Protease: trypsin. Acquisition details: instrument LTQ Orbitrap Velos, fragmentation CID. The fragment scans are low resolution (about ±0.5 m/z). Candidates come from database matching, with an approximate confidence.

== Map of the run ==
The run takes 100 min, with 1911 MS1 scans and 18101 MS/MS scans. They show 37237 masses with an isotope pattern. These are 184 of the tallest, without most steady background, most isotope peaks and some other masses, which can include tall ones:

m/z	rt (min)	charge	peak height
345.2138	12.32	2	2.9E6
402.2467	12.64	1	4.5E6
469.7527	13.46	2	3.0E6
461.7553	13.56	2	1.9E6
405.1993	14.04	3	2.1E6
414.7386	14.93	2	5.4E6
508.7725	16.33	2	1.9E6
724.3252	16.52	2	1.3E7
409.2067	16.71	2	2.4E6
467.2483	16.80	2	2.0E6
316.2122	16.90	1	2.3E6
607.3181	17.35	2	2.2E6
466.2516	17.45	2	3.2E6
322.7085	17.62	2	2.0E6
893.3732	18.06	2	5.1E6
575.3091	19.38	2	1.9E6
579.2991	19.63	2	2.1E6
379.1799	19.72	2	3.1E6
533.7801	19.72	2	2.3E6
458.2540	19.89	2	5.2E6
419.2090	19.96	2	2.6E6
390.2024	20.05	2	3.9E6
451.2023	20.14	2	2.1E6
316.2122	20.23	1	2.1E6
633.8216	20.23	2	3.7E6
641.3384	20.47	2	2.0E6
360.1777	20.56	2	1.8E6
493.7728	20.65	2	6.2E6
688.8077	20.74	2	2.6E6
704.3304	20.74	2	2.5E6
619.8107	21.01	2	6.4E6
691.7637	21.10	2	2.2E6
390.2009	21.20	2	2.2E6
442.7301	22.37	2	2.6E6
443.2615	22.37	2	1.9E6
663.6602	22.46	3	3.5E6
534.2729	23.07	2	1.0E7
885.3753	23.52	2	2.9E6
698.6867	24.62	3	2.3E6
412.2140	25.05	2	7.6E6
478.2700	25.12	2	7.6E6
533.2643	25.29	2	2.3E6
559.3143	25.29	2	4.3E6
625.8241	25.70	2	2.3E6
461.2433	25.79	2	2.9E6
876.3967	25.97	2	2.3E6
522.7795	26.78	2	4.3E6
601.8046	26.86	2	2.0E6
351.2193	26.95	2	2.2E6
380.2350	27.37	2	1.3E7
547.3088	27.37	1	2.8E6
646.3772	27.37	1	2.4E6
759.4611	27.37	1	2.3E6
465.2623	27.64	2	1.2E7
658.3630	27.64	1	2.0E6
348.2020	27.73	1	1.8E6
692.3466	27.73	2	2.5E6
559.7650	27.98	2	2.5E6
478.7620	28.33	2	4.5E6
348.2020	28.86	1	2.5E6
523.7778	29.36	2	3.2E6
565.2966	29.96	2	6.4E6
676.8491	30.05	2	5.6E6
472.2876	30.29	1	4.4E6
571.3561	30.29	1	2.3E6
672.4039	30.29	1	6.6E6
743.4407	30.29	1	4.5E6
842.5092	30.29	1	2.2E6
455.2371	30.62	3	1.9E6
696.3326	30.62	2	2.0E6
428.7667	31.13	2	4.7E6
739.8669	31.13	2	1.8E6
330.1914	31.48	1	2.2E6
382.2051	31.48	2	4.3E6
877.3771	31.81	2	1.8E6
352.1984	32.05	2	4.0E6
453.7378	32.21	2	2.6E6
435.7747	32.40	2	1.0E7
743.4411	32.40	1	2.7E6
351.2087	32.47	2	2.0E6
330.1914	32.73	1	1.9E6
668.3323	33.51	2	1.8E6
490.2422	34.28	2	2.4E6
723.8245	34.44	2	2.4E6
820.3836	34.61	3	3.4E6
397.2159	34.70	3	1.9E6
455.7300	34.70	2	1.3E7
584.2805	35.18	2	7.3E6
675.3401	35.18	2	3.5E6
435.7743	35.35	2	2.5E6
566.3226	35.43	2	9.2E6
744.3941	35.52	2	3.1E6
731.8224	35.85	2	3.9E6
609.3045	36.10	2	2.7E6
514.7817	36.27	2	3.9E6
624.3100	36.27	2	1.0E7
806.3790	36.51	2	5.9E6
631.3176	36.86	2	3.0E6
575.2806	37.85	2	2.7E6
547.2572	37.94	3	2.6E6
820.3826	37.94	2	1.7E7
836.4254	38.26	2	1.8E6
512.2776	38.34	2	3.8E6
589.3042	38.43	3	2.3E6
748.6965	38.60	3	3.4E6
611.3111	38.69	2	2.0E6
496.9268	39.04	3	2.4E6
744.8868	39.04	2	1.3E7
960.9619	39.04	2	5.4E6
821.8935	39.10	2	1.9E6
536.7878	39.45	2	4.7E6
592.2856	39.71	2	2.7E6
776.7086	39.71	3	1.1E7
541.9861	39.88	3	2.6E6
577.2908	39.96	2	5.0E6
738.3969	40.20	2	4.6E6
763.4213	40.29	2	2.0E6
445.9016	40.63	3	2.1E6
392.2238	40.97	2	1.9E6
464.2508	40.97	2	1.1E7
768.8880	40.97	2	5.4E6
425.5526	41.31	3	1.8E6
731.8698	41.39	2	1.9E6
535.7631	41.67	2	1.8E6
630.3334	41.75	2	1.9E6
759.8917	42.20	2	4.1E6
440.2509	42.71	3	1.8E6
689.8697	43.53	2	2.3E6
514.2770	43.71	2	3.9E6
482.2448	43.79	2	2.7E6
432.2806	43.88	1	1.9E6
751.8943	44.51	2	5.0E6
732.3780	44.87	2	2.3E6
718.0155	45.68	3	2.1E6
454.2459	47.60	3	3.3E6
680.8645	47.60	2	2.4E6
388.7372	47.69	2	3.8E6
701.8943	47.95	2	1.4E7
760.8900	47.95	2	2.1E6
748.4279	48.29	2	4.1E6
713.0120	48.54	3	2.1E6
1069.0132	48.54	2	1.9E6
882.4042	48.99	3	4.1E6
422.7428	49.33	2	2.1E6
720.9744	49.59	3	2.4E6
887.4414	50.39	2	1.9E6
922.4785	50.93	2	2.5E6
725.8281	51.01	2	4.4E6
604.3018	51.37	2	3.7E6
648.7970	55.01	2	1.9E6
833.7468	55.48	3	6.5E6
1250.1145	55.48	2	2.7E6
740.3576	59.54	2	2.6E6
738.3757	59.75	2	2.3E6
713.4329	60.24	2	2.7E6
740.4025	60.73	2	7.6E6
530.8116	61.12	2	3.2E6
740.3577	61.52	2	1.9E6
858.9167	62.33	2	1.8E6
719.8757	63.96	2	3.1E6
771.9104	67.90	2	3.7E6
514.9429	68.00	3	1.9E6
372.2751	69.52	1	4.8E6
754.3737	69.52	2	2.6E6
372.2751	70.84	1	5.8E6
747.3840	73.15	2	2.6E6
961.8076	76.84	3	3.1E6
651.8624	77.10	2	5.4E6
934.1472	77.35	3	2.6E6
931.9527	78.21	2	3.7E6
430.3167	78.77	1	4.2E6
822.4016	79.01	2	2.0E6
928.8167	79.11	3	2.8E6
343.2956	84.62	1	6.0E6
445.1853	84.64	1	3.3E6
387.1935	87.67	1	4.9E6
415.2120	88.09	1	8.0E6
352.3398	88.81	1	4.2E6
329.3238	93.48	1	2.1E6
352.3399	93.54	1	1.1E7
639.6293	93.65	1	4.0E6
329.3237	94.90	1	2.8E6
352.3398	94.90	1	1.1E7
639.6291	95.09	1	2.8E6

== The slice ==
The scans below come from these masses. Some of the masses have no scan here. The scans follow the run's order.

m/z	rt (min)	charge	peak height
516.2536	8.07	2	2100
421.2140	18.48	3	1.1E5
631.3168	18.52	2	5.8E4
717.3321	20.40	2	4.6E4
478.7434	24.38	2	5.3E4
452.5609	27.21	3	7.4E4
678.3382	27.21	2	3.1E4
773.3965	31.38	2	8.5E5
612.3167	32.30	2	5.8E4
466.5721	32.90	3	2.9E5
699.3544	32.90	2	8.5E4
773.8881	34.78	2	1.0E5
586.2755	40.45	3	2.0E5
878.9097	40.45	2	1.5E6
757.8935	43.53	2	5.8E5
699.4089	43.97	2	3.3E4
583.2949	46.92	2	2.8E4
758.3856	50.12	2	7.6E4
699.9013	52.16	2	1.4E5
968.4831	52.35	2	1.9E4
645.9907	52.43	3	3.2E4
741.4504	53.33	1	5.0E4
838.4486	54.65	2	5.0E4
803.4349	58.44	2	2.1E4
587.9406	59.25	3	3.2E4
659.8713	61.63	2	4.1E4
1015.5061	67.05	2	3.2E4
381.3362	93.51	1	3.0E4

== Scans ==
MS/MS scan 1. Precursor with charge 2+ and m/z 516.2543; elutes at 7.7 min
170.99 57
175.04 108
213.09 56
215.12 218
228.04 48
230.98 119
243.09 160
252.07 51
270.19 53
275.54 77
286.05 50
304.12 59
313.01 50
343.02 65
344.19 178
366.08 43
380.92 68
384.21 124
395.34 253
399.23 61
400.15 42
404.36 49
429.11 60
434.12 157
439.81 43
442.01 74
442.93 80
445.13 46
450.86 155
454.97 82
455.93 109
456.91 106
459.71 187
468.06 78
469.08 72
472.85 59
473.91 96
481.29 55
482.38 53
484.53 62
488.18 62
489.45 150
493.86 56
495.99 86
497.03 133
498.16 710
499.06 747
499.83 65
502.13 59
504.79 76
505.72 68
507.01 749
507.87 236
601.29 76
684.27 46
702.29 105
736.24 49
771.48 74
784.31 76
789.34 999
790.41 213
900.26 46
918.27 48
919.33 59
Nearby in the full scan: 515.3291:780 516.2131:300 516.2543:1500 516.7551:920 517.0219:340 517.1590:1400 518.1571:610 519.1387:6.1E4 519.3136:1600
Ion assignments: no ion series assigned
Candidates: not identified

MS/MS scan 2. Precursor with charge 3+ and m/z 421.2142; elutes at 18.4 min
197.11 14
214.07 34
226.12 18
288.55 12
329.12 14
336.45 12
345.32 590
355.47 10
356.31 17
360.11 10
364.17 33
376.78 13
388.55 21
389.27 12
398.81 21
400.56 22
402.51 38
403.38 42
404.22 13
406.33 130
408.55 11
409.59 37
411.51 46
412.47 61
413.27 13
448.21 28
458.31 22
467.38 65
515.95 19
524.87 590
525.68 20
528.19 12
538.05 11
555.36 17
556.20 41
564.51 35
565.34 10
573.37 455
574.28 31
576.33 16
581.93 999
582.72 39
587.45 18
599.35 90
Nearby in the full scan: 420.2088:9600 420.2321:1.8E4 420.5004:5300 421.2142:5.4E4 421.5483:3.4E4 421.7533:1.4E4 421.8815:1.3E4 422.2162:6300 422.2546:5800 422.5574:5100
Ion assignments: 448.21 y4 | 345.32 y6^2 | 467.38 y8^2 | 524.87 y9^2 | 581.93 y10^2 | 214.07 b2 | 573.37 b5 | 574.28 b5+i
Candidates: {"VNDEDIKETAK": "secure"}

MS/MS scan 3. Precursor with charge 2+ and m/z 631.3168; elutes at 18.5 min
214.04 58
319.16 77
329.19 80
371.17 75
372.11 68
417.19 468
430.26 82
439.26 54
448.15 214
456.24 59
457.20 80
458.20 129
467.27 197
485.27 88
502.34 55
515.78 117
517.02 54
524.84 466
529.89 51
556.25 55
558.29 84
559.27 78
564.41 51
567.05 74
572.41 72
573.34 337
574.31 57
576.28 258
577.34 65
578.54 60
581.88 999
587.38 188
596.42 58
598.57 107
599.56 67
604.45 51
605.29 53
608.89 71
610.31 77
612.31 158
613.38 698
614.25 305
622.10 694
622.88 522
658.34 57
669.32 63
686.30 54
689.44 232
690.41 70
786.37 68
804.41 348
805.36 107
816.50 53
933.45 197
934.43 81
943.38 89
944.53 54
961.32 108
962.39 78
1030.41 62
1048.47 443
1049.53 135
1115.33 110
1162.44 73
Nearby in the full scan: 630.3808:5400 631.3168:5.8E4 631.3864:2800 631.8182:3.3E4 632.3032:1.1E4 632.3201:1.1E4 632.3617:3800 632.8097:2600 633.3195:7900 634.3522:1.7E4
Same neutral mass as scan 2, at another charge and at about the same time. The peaks in common include that scan's b2, y4, y8^2, y9^2 and y10^2.
Ion assignments: 319.16 y3 | 448.15 y4 | 576.28 y5 | 689.44 y6 | 804.41 y7 | 933.45 y8 | 467.27 y8^2 | 1048.47 y9 | 524.84 y9^2 | 1162.44 y10 | 581.88 y10^2 | 214.04 b2 | 329.19 b3 | 458.20 b4 | 686.30 b6 | 943.38 b8 | 1115.33 b10 | 1030.41 y9-H2O | 515.78 y9-H2O^2 | 556.25 b5-NH3 | 669.32 b6-NH3 | 658.34 a6 | 430.26 y4-H2O or a4 | 558.29 y5-H2O or b10^2 | 622.10 precursor-H2O^2 | 577.34 y5+i | 690.41 y6+i | 805.36 y7+i | 934.43 y8+i | 944.53 b8+i | 1049.53 y9+i
Candidates: {"VNDEDIKETAK": "secure"}

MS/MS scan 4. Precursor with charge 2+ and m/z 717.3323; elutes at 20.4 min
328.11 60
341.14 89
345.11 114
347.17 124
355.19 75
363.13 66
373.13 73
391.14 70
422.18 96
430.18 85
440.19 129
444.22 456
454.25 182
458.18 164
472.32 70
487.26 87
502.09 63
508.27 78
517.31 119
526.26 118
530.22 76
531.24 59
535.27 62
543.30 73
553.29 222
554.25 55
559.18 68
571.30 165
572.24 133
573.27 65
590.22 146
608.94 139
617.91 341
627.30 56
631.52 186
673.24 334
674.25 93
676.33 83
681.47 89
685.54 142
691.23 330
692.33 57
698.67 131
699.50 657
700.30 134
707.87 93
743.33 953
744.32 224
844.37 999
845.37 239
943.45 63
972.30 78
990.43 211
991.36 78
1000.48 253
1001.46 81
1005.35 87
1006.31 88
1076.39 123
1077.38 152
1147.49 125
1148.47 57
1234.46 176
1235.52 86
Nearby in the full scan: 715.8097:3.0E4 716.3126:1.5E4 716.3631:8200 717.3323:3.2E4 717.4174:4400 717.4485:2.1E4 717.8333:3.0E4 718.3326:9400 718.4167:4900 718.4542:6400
Ion assignments: 347.17 y3 | 444.22 y4 | 559.18 y5 | 743.33 y7 | 844.37 y8 | 943.45 y9 | 472.32 y9^2 | 1000.48 y10 | 1147.49 y11 | 1234.46 y12 | 617.91 y12^2 | 590.22 b6 | 691.23 b7 | 990.43 b10 | 363.13 y7-H2O^2 | 673.24 b7-H2O | 972.30 b10-H2O | 692.33 b7+i | 744.32 y7+i | 845.37 y8+i | 991.36 b10+i | 1001.46 y10+i | 1148.47 y11+i | 1235.52 y12+i
Candidates: {"AQSM[Oxidation]GVTPSDPEAK": "secure"}

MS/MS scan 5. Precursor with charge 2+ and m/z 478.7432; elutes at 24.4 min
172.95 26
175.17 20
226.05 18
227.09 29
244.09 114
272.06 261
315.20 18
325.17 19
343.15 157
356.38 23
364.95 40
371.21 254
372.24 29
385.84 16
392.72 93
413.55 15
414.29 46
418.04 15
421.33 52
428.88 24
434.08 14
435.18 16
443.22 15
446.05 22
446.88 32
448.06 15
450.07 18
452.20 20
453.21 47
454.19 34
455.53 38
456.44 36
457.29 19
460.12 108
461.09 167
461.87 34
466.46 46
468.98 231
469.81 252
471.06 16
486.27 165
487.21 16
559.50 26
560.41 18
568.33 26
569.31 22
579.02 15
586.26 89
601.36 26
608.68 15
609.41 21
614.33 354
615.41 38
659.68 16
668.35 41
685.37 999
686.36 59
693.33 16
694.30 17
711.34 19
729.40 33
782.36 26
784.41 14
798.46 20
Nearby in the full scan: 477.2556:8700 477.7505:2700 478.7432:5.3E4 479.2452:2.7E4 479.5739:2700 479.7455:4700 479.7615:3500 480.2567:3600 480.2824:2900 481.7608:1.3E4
Ion assignments: no ion series assigned
Candidates: unidentified

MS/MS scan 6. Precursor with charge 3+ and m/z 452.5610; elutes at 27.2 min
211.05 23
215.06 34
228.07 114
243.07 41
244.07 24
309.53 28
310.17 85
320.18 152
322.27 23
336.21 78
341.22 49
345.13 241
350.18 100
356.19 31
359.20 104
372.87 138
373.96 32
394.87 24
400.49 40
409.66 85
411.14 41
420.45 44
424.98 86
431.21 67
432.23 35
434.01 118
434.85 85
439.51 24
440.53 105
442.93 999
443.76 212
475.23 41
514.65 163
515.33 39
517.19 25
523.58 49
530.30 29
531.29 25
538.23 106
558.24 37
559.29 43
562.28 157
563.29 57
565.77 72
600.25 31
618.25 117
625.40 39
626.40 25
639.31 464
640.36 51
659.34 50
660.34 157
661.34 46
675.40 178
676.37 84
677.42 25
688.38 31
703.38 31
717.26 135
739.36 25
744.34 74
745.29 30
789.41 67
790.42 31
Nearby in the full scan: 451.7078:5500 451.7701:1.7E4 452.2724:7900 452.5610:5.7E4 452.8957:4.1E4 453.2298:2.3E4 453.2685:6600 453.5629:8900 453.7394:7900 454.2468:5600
Ion assignments: 310.17 y2 | 538.23 y4 | 639.31 y5 | 320.18 y5^2 | 345.13 b3 | 517.19 b5 | 618.25 b6 | 717.26 b7 | 359.20 b7^2 | 409.66 b8^2 | 600.25 b6-H2O | 350.18 b7-H2O^2 | 640.36 y5+i
Candidates: {"SEKGDTVTIDYK": "secure"}

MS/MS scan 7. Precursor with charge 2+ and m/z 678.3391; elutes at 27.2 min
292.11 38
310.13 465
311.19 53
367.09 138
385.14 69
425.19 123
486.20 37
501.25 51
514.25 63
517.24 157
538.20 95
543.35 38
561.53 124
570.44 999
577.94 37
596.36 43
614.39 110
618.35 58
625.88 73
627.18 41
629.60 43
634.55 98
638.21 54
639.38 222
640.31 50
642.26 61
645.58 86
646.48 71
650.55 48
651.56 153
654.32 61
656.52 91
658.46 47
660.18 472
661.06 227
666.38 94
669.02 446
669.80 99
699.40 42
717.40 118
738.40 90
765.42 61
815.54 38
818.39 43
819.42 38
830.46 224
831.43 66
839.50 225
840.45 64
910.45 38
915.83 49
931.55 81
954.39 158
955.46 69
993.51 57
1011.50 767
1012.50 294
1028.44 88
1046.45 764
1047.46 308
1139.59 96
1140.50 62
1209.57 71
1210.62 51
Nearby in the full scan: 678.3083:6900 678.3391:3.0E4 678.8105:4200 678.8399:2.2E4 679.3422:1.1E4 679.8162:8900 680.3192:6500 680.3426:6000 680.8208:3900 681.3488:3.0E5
Same neutral mass as scan 6, in a different charge state and at about the same time. Shared peaks include scan 6's b5, b6, b7, y2, y4 and y5.
Ion assignments: 310.13 y2 | 425.19 y3 | 538.20 y4 | 639.38 y5 | 738.40 y6 | 839.50 y7 | 954.39 y8 | 1011.50 y9 | 1139.59 y10 | 570.44 y10^2 | 517.24 b5 | 618.35 b6 | 717.40 b7 | 818.39 b8 | 931.55 b9 | 1046.45 b10 | 1209.57 b11 | 292.11 y2-H2O | 993.51 y9-H2O | 561.53 y10-H2O^2 | 385.14 b4-NH3 | 699.40 b7-H2O | 1028.44 b10-H2O | 669.02 precursor-H2O^2 | 640.31 y5+i | 840.45 y7+i | 955.46 y8+i | 1012.50 y9+i | 1047.46 b10+i | 1140.50 y10+i | 1210.62 b11+i
Candidates: {"SEKGDTVTIDYK": "secure"}

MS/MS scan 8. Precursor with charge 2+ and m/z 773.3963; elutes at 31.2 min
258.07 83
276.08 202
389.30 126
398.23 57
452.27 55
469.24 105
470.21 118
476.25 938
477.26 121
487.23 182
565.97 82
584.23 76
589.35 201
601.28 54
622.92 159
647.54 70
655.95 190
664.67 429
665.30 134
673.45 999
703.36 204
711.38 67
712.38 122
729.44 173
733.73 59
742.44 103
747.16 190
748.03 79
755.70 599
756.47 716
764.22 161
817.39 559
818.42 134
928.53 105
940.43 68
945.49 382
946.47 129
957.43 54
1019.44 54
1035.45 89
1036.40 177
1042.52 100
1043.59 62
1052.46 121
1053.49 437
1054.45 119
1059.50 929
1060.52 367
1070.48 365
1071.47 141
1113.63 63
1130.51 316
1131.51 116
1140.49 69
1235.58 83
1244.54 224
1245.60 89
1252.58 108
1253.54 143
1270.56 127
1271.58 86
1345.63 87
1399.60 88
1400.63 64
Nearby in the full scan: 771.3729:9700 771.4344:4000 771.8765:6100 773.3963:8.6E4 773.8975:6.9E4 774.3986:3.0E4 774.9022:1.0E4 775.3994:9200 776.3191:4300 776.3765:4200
Ion assignments: 276.08 y2 | 389.30 y3 | 476.25 y4 | 589.35 y5 | 703.36 y6 | 817.39 y7 | 945.49 y8 | 1059.50 y9 | 1130.51 y10 | 565.97 y10^2 | 1244.54 y11 | 622.92 y11^2 | 1345.63 y12 | 673.45 y12^2 | 487.23 b5 | 601.28 b6 | 729.44 b7 | 957.43 b9 | 1070.48 b10 | 1270.56 b12 | 1399.60 b13 | 258.07 y2-H2O | 928.53 y8-NH3 | 1113.63 y10-NH3 | 398.23 b4-H2O | 469.24 b5-H2O | 470.21 b5-NH3 | 584.23 b6-NH3 | 711.38 b7-H2O | 712.38 b7-NH3 | 940.43 b9-NH3 | 1052.46 b10-H2O | 1053.49 b10-NH3 | 1140.49 b11-NH3 | 1252.58 b12-H2O | 1253.54 b12-NH3 | 1042.52 y9-NH3 or a10 | 764.22 precursor-H2O^2 | 477.26 y4+i | 818.42 y7+i | 946.47 y8+i | 1054.45 b10-NH3+i | 1060.52 y9+i | 1071.47 b10+i | 1131.51 y10+i | 1245.60 y11+i | 1271.58 b12+i | 1400.63 b13+i
Candidates: {"SLTNANQNNISIEK": "secure"}

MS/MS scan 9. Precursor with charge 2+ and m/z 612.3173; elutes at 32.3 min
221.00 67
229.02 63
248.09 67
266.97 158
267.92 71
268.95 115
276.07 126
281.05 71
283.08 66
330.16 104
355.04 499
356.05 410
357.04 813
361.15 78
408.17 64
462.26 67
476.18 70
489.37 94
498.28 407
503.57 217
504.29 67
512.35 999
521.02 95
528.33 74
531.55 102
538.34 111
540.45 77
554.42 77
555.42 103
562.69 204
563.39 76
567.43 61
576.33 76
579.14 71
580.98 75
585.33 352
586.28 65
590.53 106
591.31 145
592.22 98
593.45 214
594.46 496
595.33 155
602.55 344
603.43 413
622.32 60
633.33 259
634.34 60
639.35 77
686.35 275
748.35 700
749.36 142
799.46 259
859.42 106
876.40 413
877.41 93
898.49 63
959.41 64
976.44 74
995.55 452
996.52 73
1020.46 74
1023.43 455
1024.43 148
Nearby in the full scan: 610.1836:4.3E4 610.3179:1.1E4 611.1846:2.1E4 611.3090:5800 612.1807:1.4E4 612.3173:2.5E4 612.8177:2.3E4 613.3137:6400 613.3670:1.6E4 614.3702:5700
Ion assignments: 248.09 y2 | 361.15 y3 | 462.26 y4 | 576.33 y5 | 633.33 y6 | 748.35 y7 | 876.40 y8 | 1023.43 y9 | 512.35 y9^2 | 562.69 y10^2 | 476.18 b4 | 591.31 b5 | 976.44 b9 | 859.42 y8-NH3 | 330.16 b3-H2O | 959.41 b9-NH3 | 603.43 precursor-H2O^2 | 634.34 y6+i | 749.36 y7+i | 877.41 y8+i | 1024.43 y9+i
Candidates: {"VTFQDGNTITK": "secure"}

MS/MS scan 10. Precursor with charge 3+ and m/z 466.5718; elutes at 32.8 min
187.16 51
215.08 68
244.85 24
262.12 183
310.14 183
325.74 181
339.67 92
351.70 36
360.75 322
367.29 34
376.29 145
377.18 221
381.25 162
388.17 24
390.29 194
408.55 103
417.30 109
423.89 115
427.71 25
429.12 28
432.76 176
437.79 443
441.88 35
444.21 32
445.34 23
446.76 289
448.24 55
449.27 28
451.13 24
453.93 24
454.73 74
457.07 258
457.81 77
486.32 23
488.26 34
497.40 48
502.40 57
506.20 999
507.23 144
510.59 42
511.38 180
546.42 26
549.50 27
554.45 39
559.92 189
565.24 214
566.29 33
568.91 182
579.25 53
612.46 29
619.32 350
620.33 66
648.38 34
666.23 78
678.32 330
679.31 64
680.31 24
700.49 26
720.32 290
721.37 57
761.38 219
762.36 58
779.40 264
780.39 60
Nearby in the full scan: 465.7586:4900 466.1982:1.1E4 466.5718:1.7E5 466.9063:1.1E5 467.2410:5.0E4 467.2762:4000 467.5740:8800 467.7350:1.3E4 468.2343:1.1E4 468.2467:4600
Ion assignments: 262.12 y2 | 377.18 y3 | 506.20 y4 | 619.32 y5 | 310.14 y5^2 | 720.32 y6 | 360.75 y6^2 | 417.30 y7^2 | 565.24 b6 | 678.32 b7 | 339.67 b7^2 | 779.40 b8 | 390.29 b8^2 | 446.76 b9^2 | 511.38 b10^2 | 568.91 b11^2 | 761.38 b8-H2O | 437.79 b9-H2O^2 | 559.92 b11-H2O^2 | 381.25 b8-H2O^2 or a4 | 507.23 y4+i | 566.29 b6+i | 620.33 y5+i | 679.31 b7+i | 721.37 y6+i | 762.36 b8-H2O+i | 780.39 b8+i
Candidates: {"VGHDGVITIEDSR": "secure"}

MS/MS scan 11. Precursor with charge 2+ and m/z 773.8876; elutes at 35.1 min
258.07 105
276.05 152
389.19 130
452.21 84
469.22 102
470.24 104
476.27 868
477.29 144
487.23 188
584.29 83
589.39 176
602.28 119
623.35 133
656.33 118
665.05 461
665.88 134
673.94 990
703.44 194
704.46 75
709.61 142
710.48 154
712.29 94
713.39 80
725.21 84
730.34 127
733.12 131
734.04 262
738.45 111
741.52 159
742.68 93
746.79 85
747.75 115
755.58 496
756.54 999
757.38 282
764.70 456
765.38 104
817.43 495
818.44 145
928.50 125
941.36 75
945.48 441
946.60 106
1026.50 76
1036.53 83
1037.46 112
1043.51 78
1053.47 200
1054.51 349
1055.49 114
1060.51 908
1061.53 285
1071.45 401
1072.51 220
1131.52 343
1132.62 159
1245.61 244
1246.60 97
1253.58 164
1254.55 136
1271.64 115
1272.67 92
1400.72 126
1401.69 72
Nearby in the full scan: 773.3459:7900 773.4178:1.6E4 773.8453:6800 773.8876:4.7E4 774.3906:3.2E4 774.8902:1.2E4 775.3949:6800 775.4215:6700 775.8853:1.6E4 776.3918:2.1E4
Compared with scan 8, the neutral mass is about 0.98 Da heavier. Shared peaks include scan 8's y3, y4, y5, y6, y7, y8, y11^2 and y12^2.
Ion assignments: 276.05 y2 | 389.19 y3 | 476.27 y4 | 589.39 y5 | 703.44 y6 | 817.43 y7 | 945.48 y8 | 1060.51 y9 | 1131.52 y10 | 1245.61 y11 | 623.35 y11^2 | 673.94 y12^2 | 487.23 b5 | 602.28 b6 | 730.34 b7 | 1071.45 b10 | 1271.64 b12 | 1400.72 b13 | 928.50 y8-NH3 | 665.05 y12-H2O^2 | 469.22 b5-H2O | 470.24 b5-NH3 | 584.29 b6-H2O | 712.29 b7-H2O | 941.36 b9-NH3 | 1053.47 b10-H2O | 1054.51 b10-NH3 | 1253.58 b12-H2O | 764.70 precursor-H2O^2 | 477.29 y4+i | 704.46 y6+i | 818.44 y7+i | 946.60 y8+i | 1055.49 b10-NH3+i | 1061.53 y9+i | 1072.51 b10+i | 1132.62 y10+i | 1246.60 y11+i | 1272.67 b12+i | 1401.69 b13+i
Candidates: {"SLTNAN[Deamidated]QNNISIEK": "secure"}

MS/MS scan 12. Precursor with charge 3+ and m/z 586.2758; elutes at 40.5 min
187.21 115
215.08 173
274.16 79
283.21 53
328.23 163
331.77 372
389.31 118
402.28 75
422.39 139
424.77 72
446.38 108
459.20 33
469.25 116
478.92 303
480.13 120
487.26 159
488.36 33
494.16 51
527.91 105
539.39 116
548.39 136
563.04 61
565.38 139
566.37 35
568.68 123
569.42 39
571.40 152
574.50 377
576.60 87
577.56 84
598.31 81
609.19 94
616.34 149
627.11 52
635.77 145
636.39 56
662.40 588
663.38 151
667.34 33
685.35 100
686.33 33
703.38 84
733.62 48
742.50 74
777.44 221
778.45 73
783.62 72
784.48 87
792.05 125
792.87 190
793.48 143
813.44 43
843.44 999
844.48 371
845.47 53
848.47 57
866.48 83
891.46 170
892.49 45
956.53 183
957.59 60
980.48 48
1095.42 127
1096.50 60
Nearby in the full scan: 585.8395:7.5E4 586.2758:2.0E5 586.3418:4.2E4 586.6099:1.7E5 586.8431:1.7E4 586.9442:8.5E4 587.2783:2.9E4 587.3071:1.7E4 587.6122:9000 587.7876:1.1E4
Ion assignments: 274.16 y2 | 402.28 y3 | 565.38 y4 | 283.21 y4^2 | 662.40 y5 | 331.77 y5^2 | 777.44 y6 | 389.31 y6^2 | 891.46 y7 | 446.38 y7^2 | 527.91 y8^2 | 571.40 y9^2 | 635.77 y10^2 | 792.87 y14^2 | 487.26 b6 | 616.34 b7 | 703.38 b8 | 866.48 b9 | 980.48 b10 | 1095.42 b11 | 742.50 b14^2 | 792.05 b15^2 | 469.25 b6-H2O | 598.31 b7-H2O | 685.35 b8-H2O | 848.47 b9-H2O | 424.77 b9-H2O^2 | 539.39 b11-H2O^2 | 548.39 b11^2 or y4-NH3 | 488.36 b6+i | 566.37 y4+i | 663.38 y5+i | 686.33 b8-H2O+i | 778.45 y6+i | 892.49 y7+i | 1096.50 b11+i
Candidates: {"TASGGIESYNDPYQVR": "secure"}

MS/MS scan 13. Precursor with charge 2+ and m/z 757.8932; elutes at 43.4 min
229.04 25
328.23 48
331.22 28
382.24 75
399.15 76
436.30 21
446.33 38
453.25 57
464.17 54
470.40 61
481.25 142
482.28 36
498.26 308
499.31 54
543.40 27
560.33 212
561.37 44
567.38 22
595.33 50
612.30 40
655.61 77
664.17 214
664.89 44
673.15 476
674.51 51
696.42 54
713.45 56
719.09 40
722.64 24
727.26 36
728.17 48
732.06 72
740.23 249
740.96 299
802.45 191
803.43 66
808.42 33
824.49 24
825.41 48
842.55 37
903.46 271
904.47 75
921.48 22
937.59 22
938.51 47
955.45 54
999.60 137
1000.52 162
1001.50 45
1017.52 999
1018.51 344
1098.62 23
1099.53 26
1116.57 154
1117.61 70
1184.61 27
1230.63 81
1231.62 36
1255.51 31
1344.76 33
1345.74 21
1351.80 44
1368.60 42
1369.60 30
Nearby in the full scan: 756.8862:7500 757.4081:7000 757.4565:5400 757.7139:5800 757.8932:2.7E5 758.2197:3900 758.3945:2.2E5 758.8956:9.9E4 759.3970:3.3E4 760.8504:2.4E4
Ion assignments: 331.22 y3 | 446.33 y4 | 560.33 y5 | 802.45 y7 | 903.46 y8 | 1017.52 y9 | 1116.57 y10 | 1230.63 y11 | 1344.76 y12 | 673.15 y12^2 | 399.15 b4 | 498.26 b5 | 612.30 b6 | 713.45 b7 | 955.45 b9 | 1184.61 b11 | 1255.51 b12 | 1368.60 b13 | 999.60 y9-H2O | 1000.52 y9-NH3 | 1098.62 y10-H2O | 1099.53 y10-NH3 | 382.24 b4-NH3 | 481.25 b5-NH3 | 595.33 b6-NH3 | 696.42 b7-NH3 | 824.49 b8-H2O | 825.41 b8-NH3 | 937.59 b9-H2O | 938.51 b9-NH3 | 482.28 b5-NH3+i | 499.31 b5+i | 561.37 y5+i | 803.43 y7+i | 904.47 y8+i | 1001.50 y9-NH3+i | 1018.51 y9+i | 1117.61 y10+i | 1231.62 y11+i | 1345.74 y12+i | 1369.60 b13+i
Candidates: {"AVNNVNTEINDALK": "secure"}

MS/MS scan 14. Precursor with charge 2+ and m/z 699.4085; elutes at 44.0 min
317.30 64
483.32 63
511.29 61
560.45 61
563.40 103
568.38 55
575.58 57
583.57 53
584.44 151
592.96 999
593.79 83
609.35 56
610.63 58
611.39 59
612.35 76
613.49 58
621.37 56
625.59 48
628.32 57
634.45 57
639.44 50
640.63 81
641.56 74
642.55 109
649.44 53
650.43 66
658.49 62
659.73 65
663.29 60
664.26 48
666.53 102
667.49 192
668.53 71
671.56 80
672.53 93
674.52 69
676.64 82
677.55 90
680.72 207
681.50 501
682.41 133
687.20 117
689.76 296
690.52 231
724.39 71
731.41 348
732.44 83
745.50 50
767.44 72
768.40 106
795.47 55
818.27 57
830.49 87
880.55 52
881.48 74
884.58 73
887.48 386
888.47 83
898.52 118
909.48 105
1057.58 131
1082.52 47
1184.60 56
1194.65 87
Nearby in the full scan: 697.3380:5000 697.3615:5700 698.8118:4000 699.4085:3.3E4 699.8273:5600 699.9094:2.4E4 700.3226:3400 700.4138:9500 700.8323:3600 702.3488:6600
Ion assignments: 317.30 y3 | 560.45 y6 | 674.52 y7 | 731.41 y8 | 830.49 y9 | 887.48 y10 | 1057.58 y12 | 511.29 b5 | 568.38 b6 | 667.49 b7 | 724.39 b8 | 1194.65 b13 | 584.44 y13-H2O^2 | 649.44 b7-H2O | 650.43 b7-NH3 | 483.32 a5 | 639.44 a7 | 668.53 b7+i | 732.44 y8+i | 888.47 y10+i
Candidates: {"LVQGLGVGNGSVIGK": "secure"}

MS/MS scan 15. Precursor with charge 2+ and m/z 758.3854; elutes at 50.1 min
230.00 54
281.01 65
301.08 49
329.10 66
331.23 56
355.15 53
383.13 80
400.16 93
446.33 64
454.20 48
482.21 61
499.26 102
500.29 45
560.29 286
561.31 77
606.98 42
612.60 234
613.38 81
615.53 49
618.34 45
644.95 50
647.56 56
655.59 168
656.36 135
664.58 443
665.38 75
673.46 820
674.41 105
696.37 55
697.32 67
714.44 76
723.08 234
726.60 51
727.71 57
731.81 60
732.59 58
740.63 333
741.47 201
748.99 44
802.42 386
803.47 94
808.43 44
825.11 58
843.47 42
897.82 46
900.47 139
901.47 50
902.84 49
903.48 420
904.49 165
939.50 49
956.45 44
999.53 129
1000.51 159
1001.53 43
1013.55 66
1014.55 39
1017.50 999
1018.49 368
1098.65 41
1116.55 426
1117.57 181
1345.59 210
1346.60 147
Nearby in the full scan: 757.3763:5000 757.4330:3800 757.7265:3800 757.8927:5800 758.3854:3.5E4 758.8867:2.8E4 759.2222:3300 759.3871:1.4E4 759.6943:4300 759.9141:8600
Relative to scan 13, the neutral mass is about 0.98 Da heavier. The peaks in common include that scan's y3, y4, y5, y7, y8, y9 and y10.
Ion assignments: 331.23 y3 | 446.33 y4 | 560.29 y5 | 802.42 y7 | 903.48 y8 | 1017.50 y9 | 1116.55 y10 | 1345.59 y12 | 723.08 y13^2 | 400.16 b4 | 499.26 b5 | 843.47 b8 | 956.45 b9 | 999.53 y9-H2O | 1000.51 y9-NH3 | 1098.65 y10-H2O | 383.13 b4-NH3 | 482.21 b5-NH3 | 696.37 b7-H2O | 697.32 b7-NH3 | 939.50 b9-NH3 | 673.46 y6 or y12^2 | 500.29 b5+i | 561.31 y5+i | 803.47 y7+i | 904.49 y8+i | 1001.53 y9-NH3+i | 1018.49 y9+i | 1117.57 y10+i | 1346.60 y12+i
Candidates: {"AVN[Deamidated]NVNTEINDALK": "favoured", "AVNN[Deamidated]VNTEINDALK": "outside chance"}
The peaks do not settle the modification site.

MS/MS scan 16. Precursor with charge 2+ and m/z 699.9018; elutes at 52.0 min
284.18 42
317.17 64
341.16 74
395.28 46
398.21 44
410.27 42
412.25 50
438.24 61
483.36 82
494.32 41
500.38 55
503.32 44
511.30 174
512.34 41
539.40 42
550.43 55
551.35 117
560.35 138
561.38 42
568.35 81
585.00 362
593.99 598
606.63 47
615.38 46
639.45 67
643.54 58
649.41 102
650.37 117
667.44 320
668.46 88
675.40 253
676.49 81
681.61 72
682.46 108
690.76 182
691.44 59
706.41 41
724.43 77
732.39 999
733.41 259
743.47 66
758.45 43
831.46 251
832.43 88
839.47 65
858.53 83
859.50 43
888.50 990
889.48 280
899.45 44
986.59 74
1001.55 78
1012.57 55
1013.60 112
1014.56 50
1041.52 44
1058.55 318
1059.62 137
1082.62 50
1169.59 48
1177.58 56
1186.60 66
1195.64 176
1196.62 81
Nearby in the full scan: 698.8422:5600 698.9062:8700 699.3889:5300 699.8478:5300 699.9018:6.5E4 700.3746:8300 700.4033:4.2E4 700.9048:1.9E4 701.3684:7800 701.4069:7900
Against scan 14, this peptide measures about 0.99 Da heavier. The peaks in common include that scan's b5, b6, b7, b8, y3 and y6.
Ion assignments: 317.17 y3 | 503.32 y5 | 560.35 y6 | 675.40 y7 | 732.39 y8 | 831.46 y9 | 888.50 y10 | 1001.55 y11 | 1058.55 y12 | 1186.60 y13 | 593.99 y13^2 | 643.54 y14^2 | 341.16 b3 | 398.21 b4 | 511.30 b5 | 568.35 b6 | 667.44 b7 | 724.43 b8 | 839.47 b9 | 1082.62 b12 | 1195.64 b13 | 1041.52 y12-NH3 | 1169.59 y13-NH3 | 585.00 y13-H2O^2 | 494.32 b5-NH3 | 550.43 b6-H2O | 551.35 b6-NH3 | 649.41 b7-H2O | 650.37 b7-NH3 | 706.41 b8-H2O | 1177.58 b13-H2O | 483.36 a5 | 639.45 a7 | 690.76 precursor-H2O^2 | 512.34 b5+i | 561.38 y6+i | 668.46 b7+i | 676.49 y7+i | 733.41 y8+i | 832.43 y9+i | 889.48 y10+i | 1059.62 y12+i | 1196.62 b13+i
Candidates: {"LVQGLGVGN[Deamidated]GSVIGK": "secure"}

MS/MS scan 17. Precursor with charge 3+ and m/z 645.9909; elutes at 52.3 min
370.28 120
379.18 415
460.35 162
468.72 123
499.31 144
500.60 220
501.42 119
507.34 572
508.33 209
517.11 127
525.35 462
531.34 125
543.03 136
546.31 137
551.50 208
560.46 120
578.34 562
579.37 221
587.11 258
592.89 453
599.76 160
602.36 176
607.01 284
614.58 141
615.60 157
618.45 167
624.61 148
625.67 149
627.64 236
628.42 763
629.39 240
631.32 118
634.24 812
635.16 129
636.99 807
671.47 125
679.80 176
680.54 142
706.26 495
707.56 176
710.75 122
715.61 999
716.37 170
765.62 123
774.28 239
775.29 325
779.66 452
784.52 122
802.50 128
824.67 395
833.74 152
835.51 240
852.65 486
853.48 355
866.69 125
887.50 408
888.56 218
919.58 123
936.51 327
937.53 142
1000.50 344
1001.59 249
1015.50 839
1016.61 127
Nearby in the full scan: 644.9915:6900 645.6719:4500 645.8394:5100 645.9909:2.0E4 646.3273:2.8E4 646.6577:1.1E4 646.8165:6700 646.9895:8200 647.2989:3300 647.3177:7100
Ion assignments: 379.18 y3 | 507.34 y4 | 578.34 y5 | 706.26 y6 | 835.51 y7 | 936.51 y8 | 468.72 y8^2 | 525.35 y9^2 | 833.74 y14^2 | 370.28 b4 | 499.31 b5 | 774.28 b7 | 887.50 b8 | 1000.50 b9 | 551.50 b10^2 | 679.80 b12^2 | 715.61 b13^2 | 779.66 b14^2 | 508.33 y4+i | 579.37 y5+i | 888.56 b8+i | 937.53 y8+i | 1001.59 b9+i
Candidates: {"AAQVEQM[Oxidation]LLTEQAQFGR": "secure"}

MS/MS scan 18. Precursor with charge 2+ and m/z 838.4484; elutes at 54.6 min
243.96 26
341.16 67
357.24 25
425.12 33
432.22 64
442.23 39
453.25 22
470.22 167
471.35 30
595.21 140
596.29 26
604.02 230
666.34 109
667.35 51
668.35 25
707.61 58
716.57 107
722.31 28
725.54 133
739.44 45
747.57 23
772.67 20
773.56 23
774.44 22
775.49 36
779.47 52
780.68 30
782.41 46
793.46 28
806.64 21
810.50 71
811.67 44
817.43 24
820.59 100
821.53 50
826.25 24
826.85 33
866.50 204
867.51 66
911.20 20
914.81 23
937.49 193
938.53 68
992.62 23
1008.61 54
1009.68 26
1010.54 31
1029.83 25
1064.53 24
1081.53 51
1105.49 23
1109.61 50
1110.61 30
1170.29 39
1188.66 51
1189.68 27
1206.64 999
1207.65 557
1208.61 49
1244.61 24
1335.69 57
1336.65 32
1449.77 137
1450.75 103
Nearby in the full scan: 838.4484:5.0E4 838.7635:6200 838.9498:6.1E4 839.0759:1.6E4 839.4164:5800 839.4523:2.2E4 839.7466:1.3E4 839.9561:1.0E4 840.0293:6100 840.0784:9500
Ion assignments: 432.22 y4 | 595.21 y5 | 666.34 y6 | 779.47 y7 | 937.49 y9 | 1008.61 y10 | 1109.61 y11 | 1206.64 y12 | 604.02 y12^2 | 1335.69 y13 | 1449.77 y14 | 725.54 y14^2 | 341.16 b3 | 470.22 b4 | 739.44 b7 | 1010.54 b10 | 1081.53 b11 | 1244.61 b12 | 357.24 y3-H2O | 1188.66 y12-H2O | 716.57 y14-H2O^2 | 453.25 b4-NH3 | 722.31 b7-NH3 | 992.62 b10-H2O | 1064.53 b11-NH3 | 442.23 a4 | 471.35 b4+i | 596.29 y5+i | 667.35 y6+i | 938.53 y9+i | 1009.68 y10+i | 1110.61 y11+i | 1207.65 y12+i | 1336.65 y13+i | 1450.75 y14+i
Candidates: {"IINEPTASALAYGLDK": "probable", "IINEPTAASLAYGLDK": "outside chance"}
The peaks leave doubt about the order of one residue pair.

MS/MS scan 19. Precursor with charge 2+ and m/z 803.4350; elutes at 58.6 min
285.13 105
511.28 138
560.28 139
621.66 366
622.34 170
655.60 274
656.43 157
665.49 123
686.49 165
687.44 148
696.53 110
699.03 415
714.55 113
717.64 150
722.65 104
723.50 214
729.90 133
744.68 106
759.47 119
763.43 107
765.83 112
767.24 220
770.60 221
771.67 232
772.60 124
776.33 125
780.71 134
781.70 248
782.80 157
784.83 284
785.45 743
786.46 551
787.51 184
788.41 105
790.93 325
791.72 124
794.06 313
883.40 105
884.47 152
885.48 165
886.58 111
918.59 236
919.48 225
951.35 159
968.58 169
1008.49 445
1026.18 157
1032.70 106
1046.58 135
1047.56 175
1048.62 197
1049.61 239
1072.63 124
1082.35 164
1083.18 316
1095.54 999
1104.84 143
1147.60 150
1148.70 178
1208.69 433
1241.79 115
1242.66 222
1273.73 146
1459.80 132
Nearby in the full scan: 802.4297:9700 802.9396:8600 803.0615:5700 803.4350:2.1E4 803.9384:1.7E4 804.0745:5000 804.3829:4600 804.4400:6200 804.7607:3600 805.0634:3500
Ion assignments: 560.28 y4 | 723.50 y5 | 951.35 y7 | 1008.49 y8 | 1095.54 y9 | 1208.69 y10 | 285.13 b3 | 511.28 b5 | 655.60 b7 | 883.40 b9 | 1046.58 b10 | 1273.73 b12 | 1459.80 b13 | 794.06 precursor-H2O^2
Candidates: {"VGQIISGEVYQVWK": "secure"}

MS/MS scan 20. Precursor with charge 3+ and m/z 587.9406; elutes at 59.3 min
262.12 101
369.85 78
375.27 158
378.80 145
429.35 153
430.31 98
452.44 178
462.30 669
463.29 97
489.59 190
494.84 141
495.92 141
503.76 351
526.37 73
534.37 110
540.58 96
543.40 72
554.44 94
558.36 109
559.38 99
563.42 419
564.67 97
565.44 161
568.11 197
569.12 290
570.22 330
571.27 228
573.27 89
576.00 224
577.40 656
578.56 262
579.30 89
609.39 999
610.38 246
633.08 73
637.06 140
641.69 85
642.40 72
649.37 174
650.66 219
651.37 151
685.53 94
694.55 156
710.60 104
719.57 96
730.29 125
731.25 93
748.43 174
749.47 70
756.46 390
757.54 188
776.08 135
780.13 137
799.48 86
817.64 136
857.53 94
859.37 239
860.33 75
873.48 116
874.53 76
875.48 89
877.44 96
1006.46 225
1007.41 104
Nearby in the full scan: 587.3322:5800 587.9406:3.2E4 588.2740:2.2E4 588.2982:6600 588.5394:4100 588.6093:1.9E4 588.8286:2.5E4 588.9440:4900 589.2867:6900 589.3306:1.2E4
Ion assignments: 375.27 y3 | 462.30 y4 | 609.39 y5 | 756.46 y6 | 378.80 y6^2 | 452.44 y7^2 | 526.37 y13^3 | 817.64 y14^2 | 429.35 b5 | 558.36 b6 | 730.29 b8 | 859.37 b9 | 1006.46 b10 | 503.76 b10^2 | 577.40 b11^2 | 694.55 b13^2 | 463.29 y4+i | 610.38 y5+i | 757.54 y6+i | 860.33 b9+i | 1007.41 b10+i
Candidates: {"AGGDKEN[Deamidated]GEFFFSVTR": "probable"}

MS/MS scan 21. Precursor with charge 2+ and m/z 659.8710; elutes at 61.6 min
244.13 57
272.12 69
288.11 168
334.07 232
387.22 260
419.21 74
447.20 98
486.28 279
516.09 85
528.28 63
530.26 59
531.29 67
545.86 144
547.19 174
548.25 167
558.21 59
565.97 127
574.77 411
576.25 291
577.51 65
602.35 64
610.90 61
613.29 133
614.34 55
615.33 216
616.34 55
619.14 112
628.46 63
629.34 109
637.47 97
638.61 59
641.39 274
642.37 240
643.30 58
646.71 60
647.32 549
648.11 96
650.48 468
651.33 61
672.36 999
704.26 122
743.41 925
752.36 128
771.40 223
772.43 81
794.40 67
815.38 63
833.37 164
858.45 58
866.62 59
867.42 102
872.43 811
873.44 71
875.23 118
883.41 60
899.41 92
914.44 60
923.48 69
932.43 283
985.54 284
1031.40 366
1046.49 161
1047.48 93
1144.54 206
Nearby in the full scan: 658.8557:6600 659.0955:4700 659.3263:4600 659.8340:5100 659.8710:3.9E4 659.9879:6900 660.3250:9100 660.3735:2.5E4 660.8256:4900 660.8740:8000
Ion assignments: 288.11 y2 | 387.22 y3 | 486.28 y4 | 615.33 y5 | 672.36 y6 | 743.41 y7 | 872.43 y8 | 985.54 y9 | 574.77 y10^2 | 334.07 b3 | 447.20 b4 | 576.25 b5 | 647.32 b6 | 704.26 b7 | 833.37 b8 | 932.43 b9 | 1031.40 b10 | 1144.54 b11 | 558.21 b5-H2O | 629.34 b6-H2O | 815.38 b8-H2O | 914.44 b9-H2O | 419.21 a4 | 650.48 precursor-H2O^2 | 616.34 y5+i | 873.44 y8+i
Candidates: {"GLYLEAGEVVLR": "secure"}

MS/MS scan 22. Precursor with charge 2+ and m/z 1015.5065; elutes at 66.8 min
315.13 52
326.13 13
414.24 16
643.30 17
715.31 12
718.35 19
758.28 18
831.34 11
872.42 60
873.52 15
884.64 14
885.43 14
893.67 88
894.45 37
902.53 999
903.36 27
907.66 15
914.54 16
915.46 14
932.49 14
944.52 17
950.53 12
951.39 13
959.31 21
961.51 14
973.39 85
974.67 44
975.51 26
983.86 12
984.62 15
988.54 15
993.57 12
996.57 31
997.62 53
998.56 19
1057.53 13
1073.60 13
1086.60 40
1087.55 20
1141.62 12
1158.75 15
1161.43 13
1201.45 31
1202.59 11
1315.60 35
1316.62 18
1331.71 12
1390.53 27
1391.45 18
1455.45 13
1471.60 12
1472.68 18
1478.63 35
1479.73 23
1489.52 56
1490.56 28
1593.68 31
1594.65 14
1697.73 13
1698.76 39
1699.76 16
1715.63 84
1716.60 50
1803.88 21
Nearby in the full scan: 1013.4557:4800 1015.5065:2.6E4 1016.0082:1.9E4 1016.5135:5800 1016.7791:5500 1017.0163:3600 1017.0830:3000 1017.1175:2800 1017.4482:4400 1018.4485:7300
Ion assignments: 315.13 y3 | 414.24 y4 | 643.30 y6 | 872.42 y8 | 973.39 y9 | 1086.60 y10 | 1201.45 y11 | 1315.60 y12 | 1478.63 y13 | 1593.68 y14 | 1803.88 y16 | 902.53 y16^2 | 1057.53 b9 | 1715.63 b15 | 893.67 y16-H2O^2 | 1698.76 b15-NH3 | 873.52 y8+i | 1087.55 y10+i | 1202.59 y11+i | 1316.62 y12+i | 1479.73 y13+i | 1594.65 y14+i | 1699.76 b15-NH3+i | 1716.60 b15+i
Candidates: {"LLPLDYNDLTNDNDVPAK": "secure"}

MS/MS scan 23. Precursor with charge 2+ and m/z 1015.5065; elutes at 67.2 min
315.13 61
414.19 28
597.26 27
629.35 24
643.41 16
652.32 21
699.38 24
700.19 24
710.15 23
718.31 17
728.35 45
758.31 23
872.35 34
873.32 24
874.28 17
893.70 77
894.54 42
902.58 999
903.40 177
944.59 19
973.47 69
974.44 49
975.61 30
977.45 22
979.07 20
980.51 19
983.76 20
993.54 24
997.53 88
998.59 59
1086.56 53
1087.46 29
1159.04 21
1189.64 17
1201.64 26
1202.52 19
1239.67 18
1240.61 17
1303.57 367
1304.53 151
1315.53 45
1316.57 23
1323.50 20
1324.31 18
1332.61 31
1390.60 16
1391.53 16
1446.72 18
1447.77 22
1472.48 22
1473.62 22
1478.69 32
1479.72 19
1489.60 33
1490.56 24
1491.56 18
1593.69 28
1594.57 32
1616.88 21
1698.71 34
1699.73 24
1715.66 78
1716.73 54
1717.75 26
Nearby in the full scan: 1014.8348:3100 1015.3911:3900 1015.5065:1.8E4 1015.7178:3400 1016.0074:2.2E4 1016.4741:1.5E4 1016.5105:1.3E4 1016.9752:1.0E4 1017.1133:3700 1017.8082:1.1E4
Same precursor as scan 22 and at about the same time. Recurring here: scan 22's y8, y9, y10, y11, y12, y13, y14 and y16^2.
Ion assignments: 315.13 y3 | 414.19 y4 | 643.41 y6 | 758.31 y7 | 872.35 y8 | 973.47 y9 | 1086.56 y10 | 1201.64 y11 | 1315.53 y12 | 1478.69 y13 | 1593.69 y14 | 902.58 y16^2 | 1715.66 b15 | 1698.71 b15-NH3 | 873.32 y8+i | 974.44 y9+i | 1087.46 y10+i | 1202.52 y11+i | 1316.57 y12+i | 1479.72 y13+i | 1594.57 y14+i | 1699.73 b15-NH3+i | 1716.73 b15+i
Candidates: {"LLPLDYNDLTNDNDVPAK": "secure"}

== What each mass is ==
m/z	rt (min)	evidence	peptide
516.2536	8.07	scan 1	unlabelled
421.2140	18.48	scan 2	VNDEDIKETAK
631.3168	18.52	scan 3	VNDEDIKETAK
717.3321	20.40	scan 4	AQSM[Oxidation]GVTPSDPEAK
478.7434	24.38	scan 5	unlabelled
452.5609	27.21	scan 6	SEKGDTVTIDYK
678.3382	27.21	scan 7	SEKGDTVTIDYK
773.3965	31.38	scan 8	SLTNANQNNISIEK
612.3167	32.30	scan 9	VTFQDGNTITK
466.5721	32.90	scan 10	VGHDGVITIEDSR
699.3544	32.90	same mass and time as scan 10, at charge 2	VGHDGVITIEDSR
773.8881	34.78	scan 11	SLTNAN[Deamidated]QNNISIEK
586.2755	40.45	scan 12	TASGGIESYNDPYQVR
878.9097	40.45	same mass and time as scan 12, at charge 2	TASGGIESYNDPYQVR
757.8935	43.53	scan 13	AVNNVNTEINDALK
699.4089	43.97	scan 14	LVQGLGVGNGSVIGK
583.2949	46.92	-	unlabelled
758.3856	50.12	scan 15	AVN[Deamidated]NVNTEINDALK (site uncertain)
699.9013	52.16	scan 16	LVQGLGVGN[Deamidated]GSVIGK
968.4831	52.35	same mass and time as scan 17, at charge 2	AAQVEQM[Oxidation]LLTEQAQFGR
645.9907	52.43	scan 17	AAQVEQM[Oxidation]LLTEQAQFGR
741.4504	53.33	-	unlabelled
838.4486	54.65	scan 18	IINEPTASALAYGLDK
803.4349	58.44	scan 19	VGQIISGEVYQVWK
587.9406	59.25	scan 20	AGGDKEN[Deamidated]GEFFFSVTR
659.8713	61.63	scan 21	GLYLEAGEVVLR
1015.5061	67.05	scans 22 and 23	LLPLDYNDLTNDNDVPAK
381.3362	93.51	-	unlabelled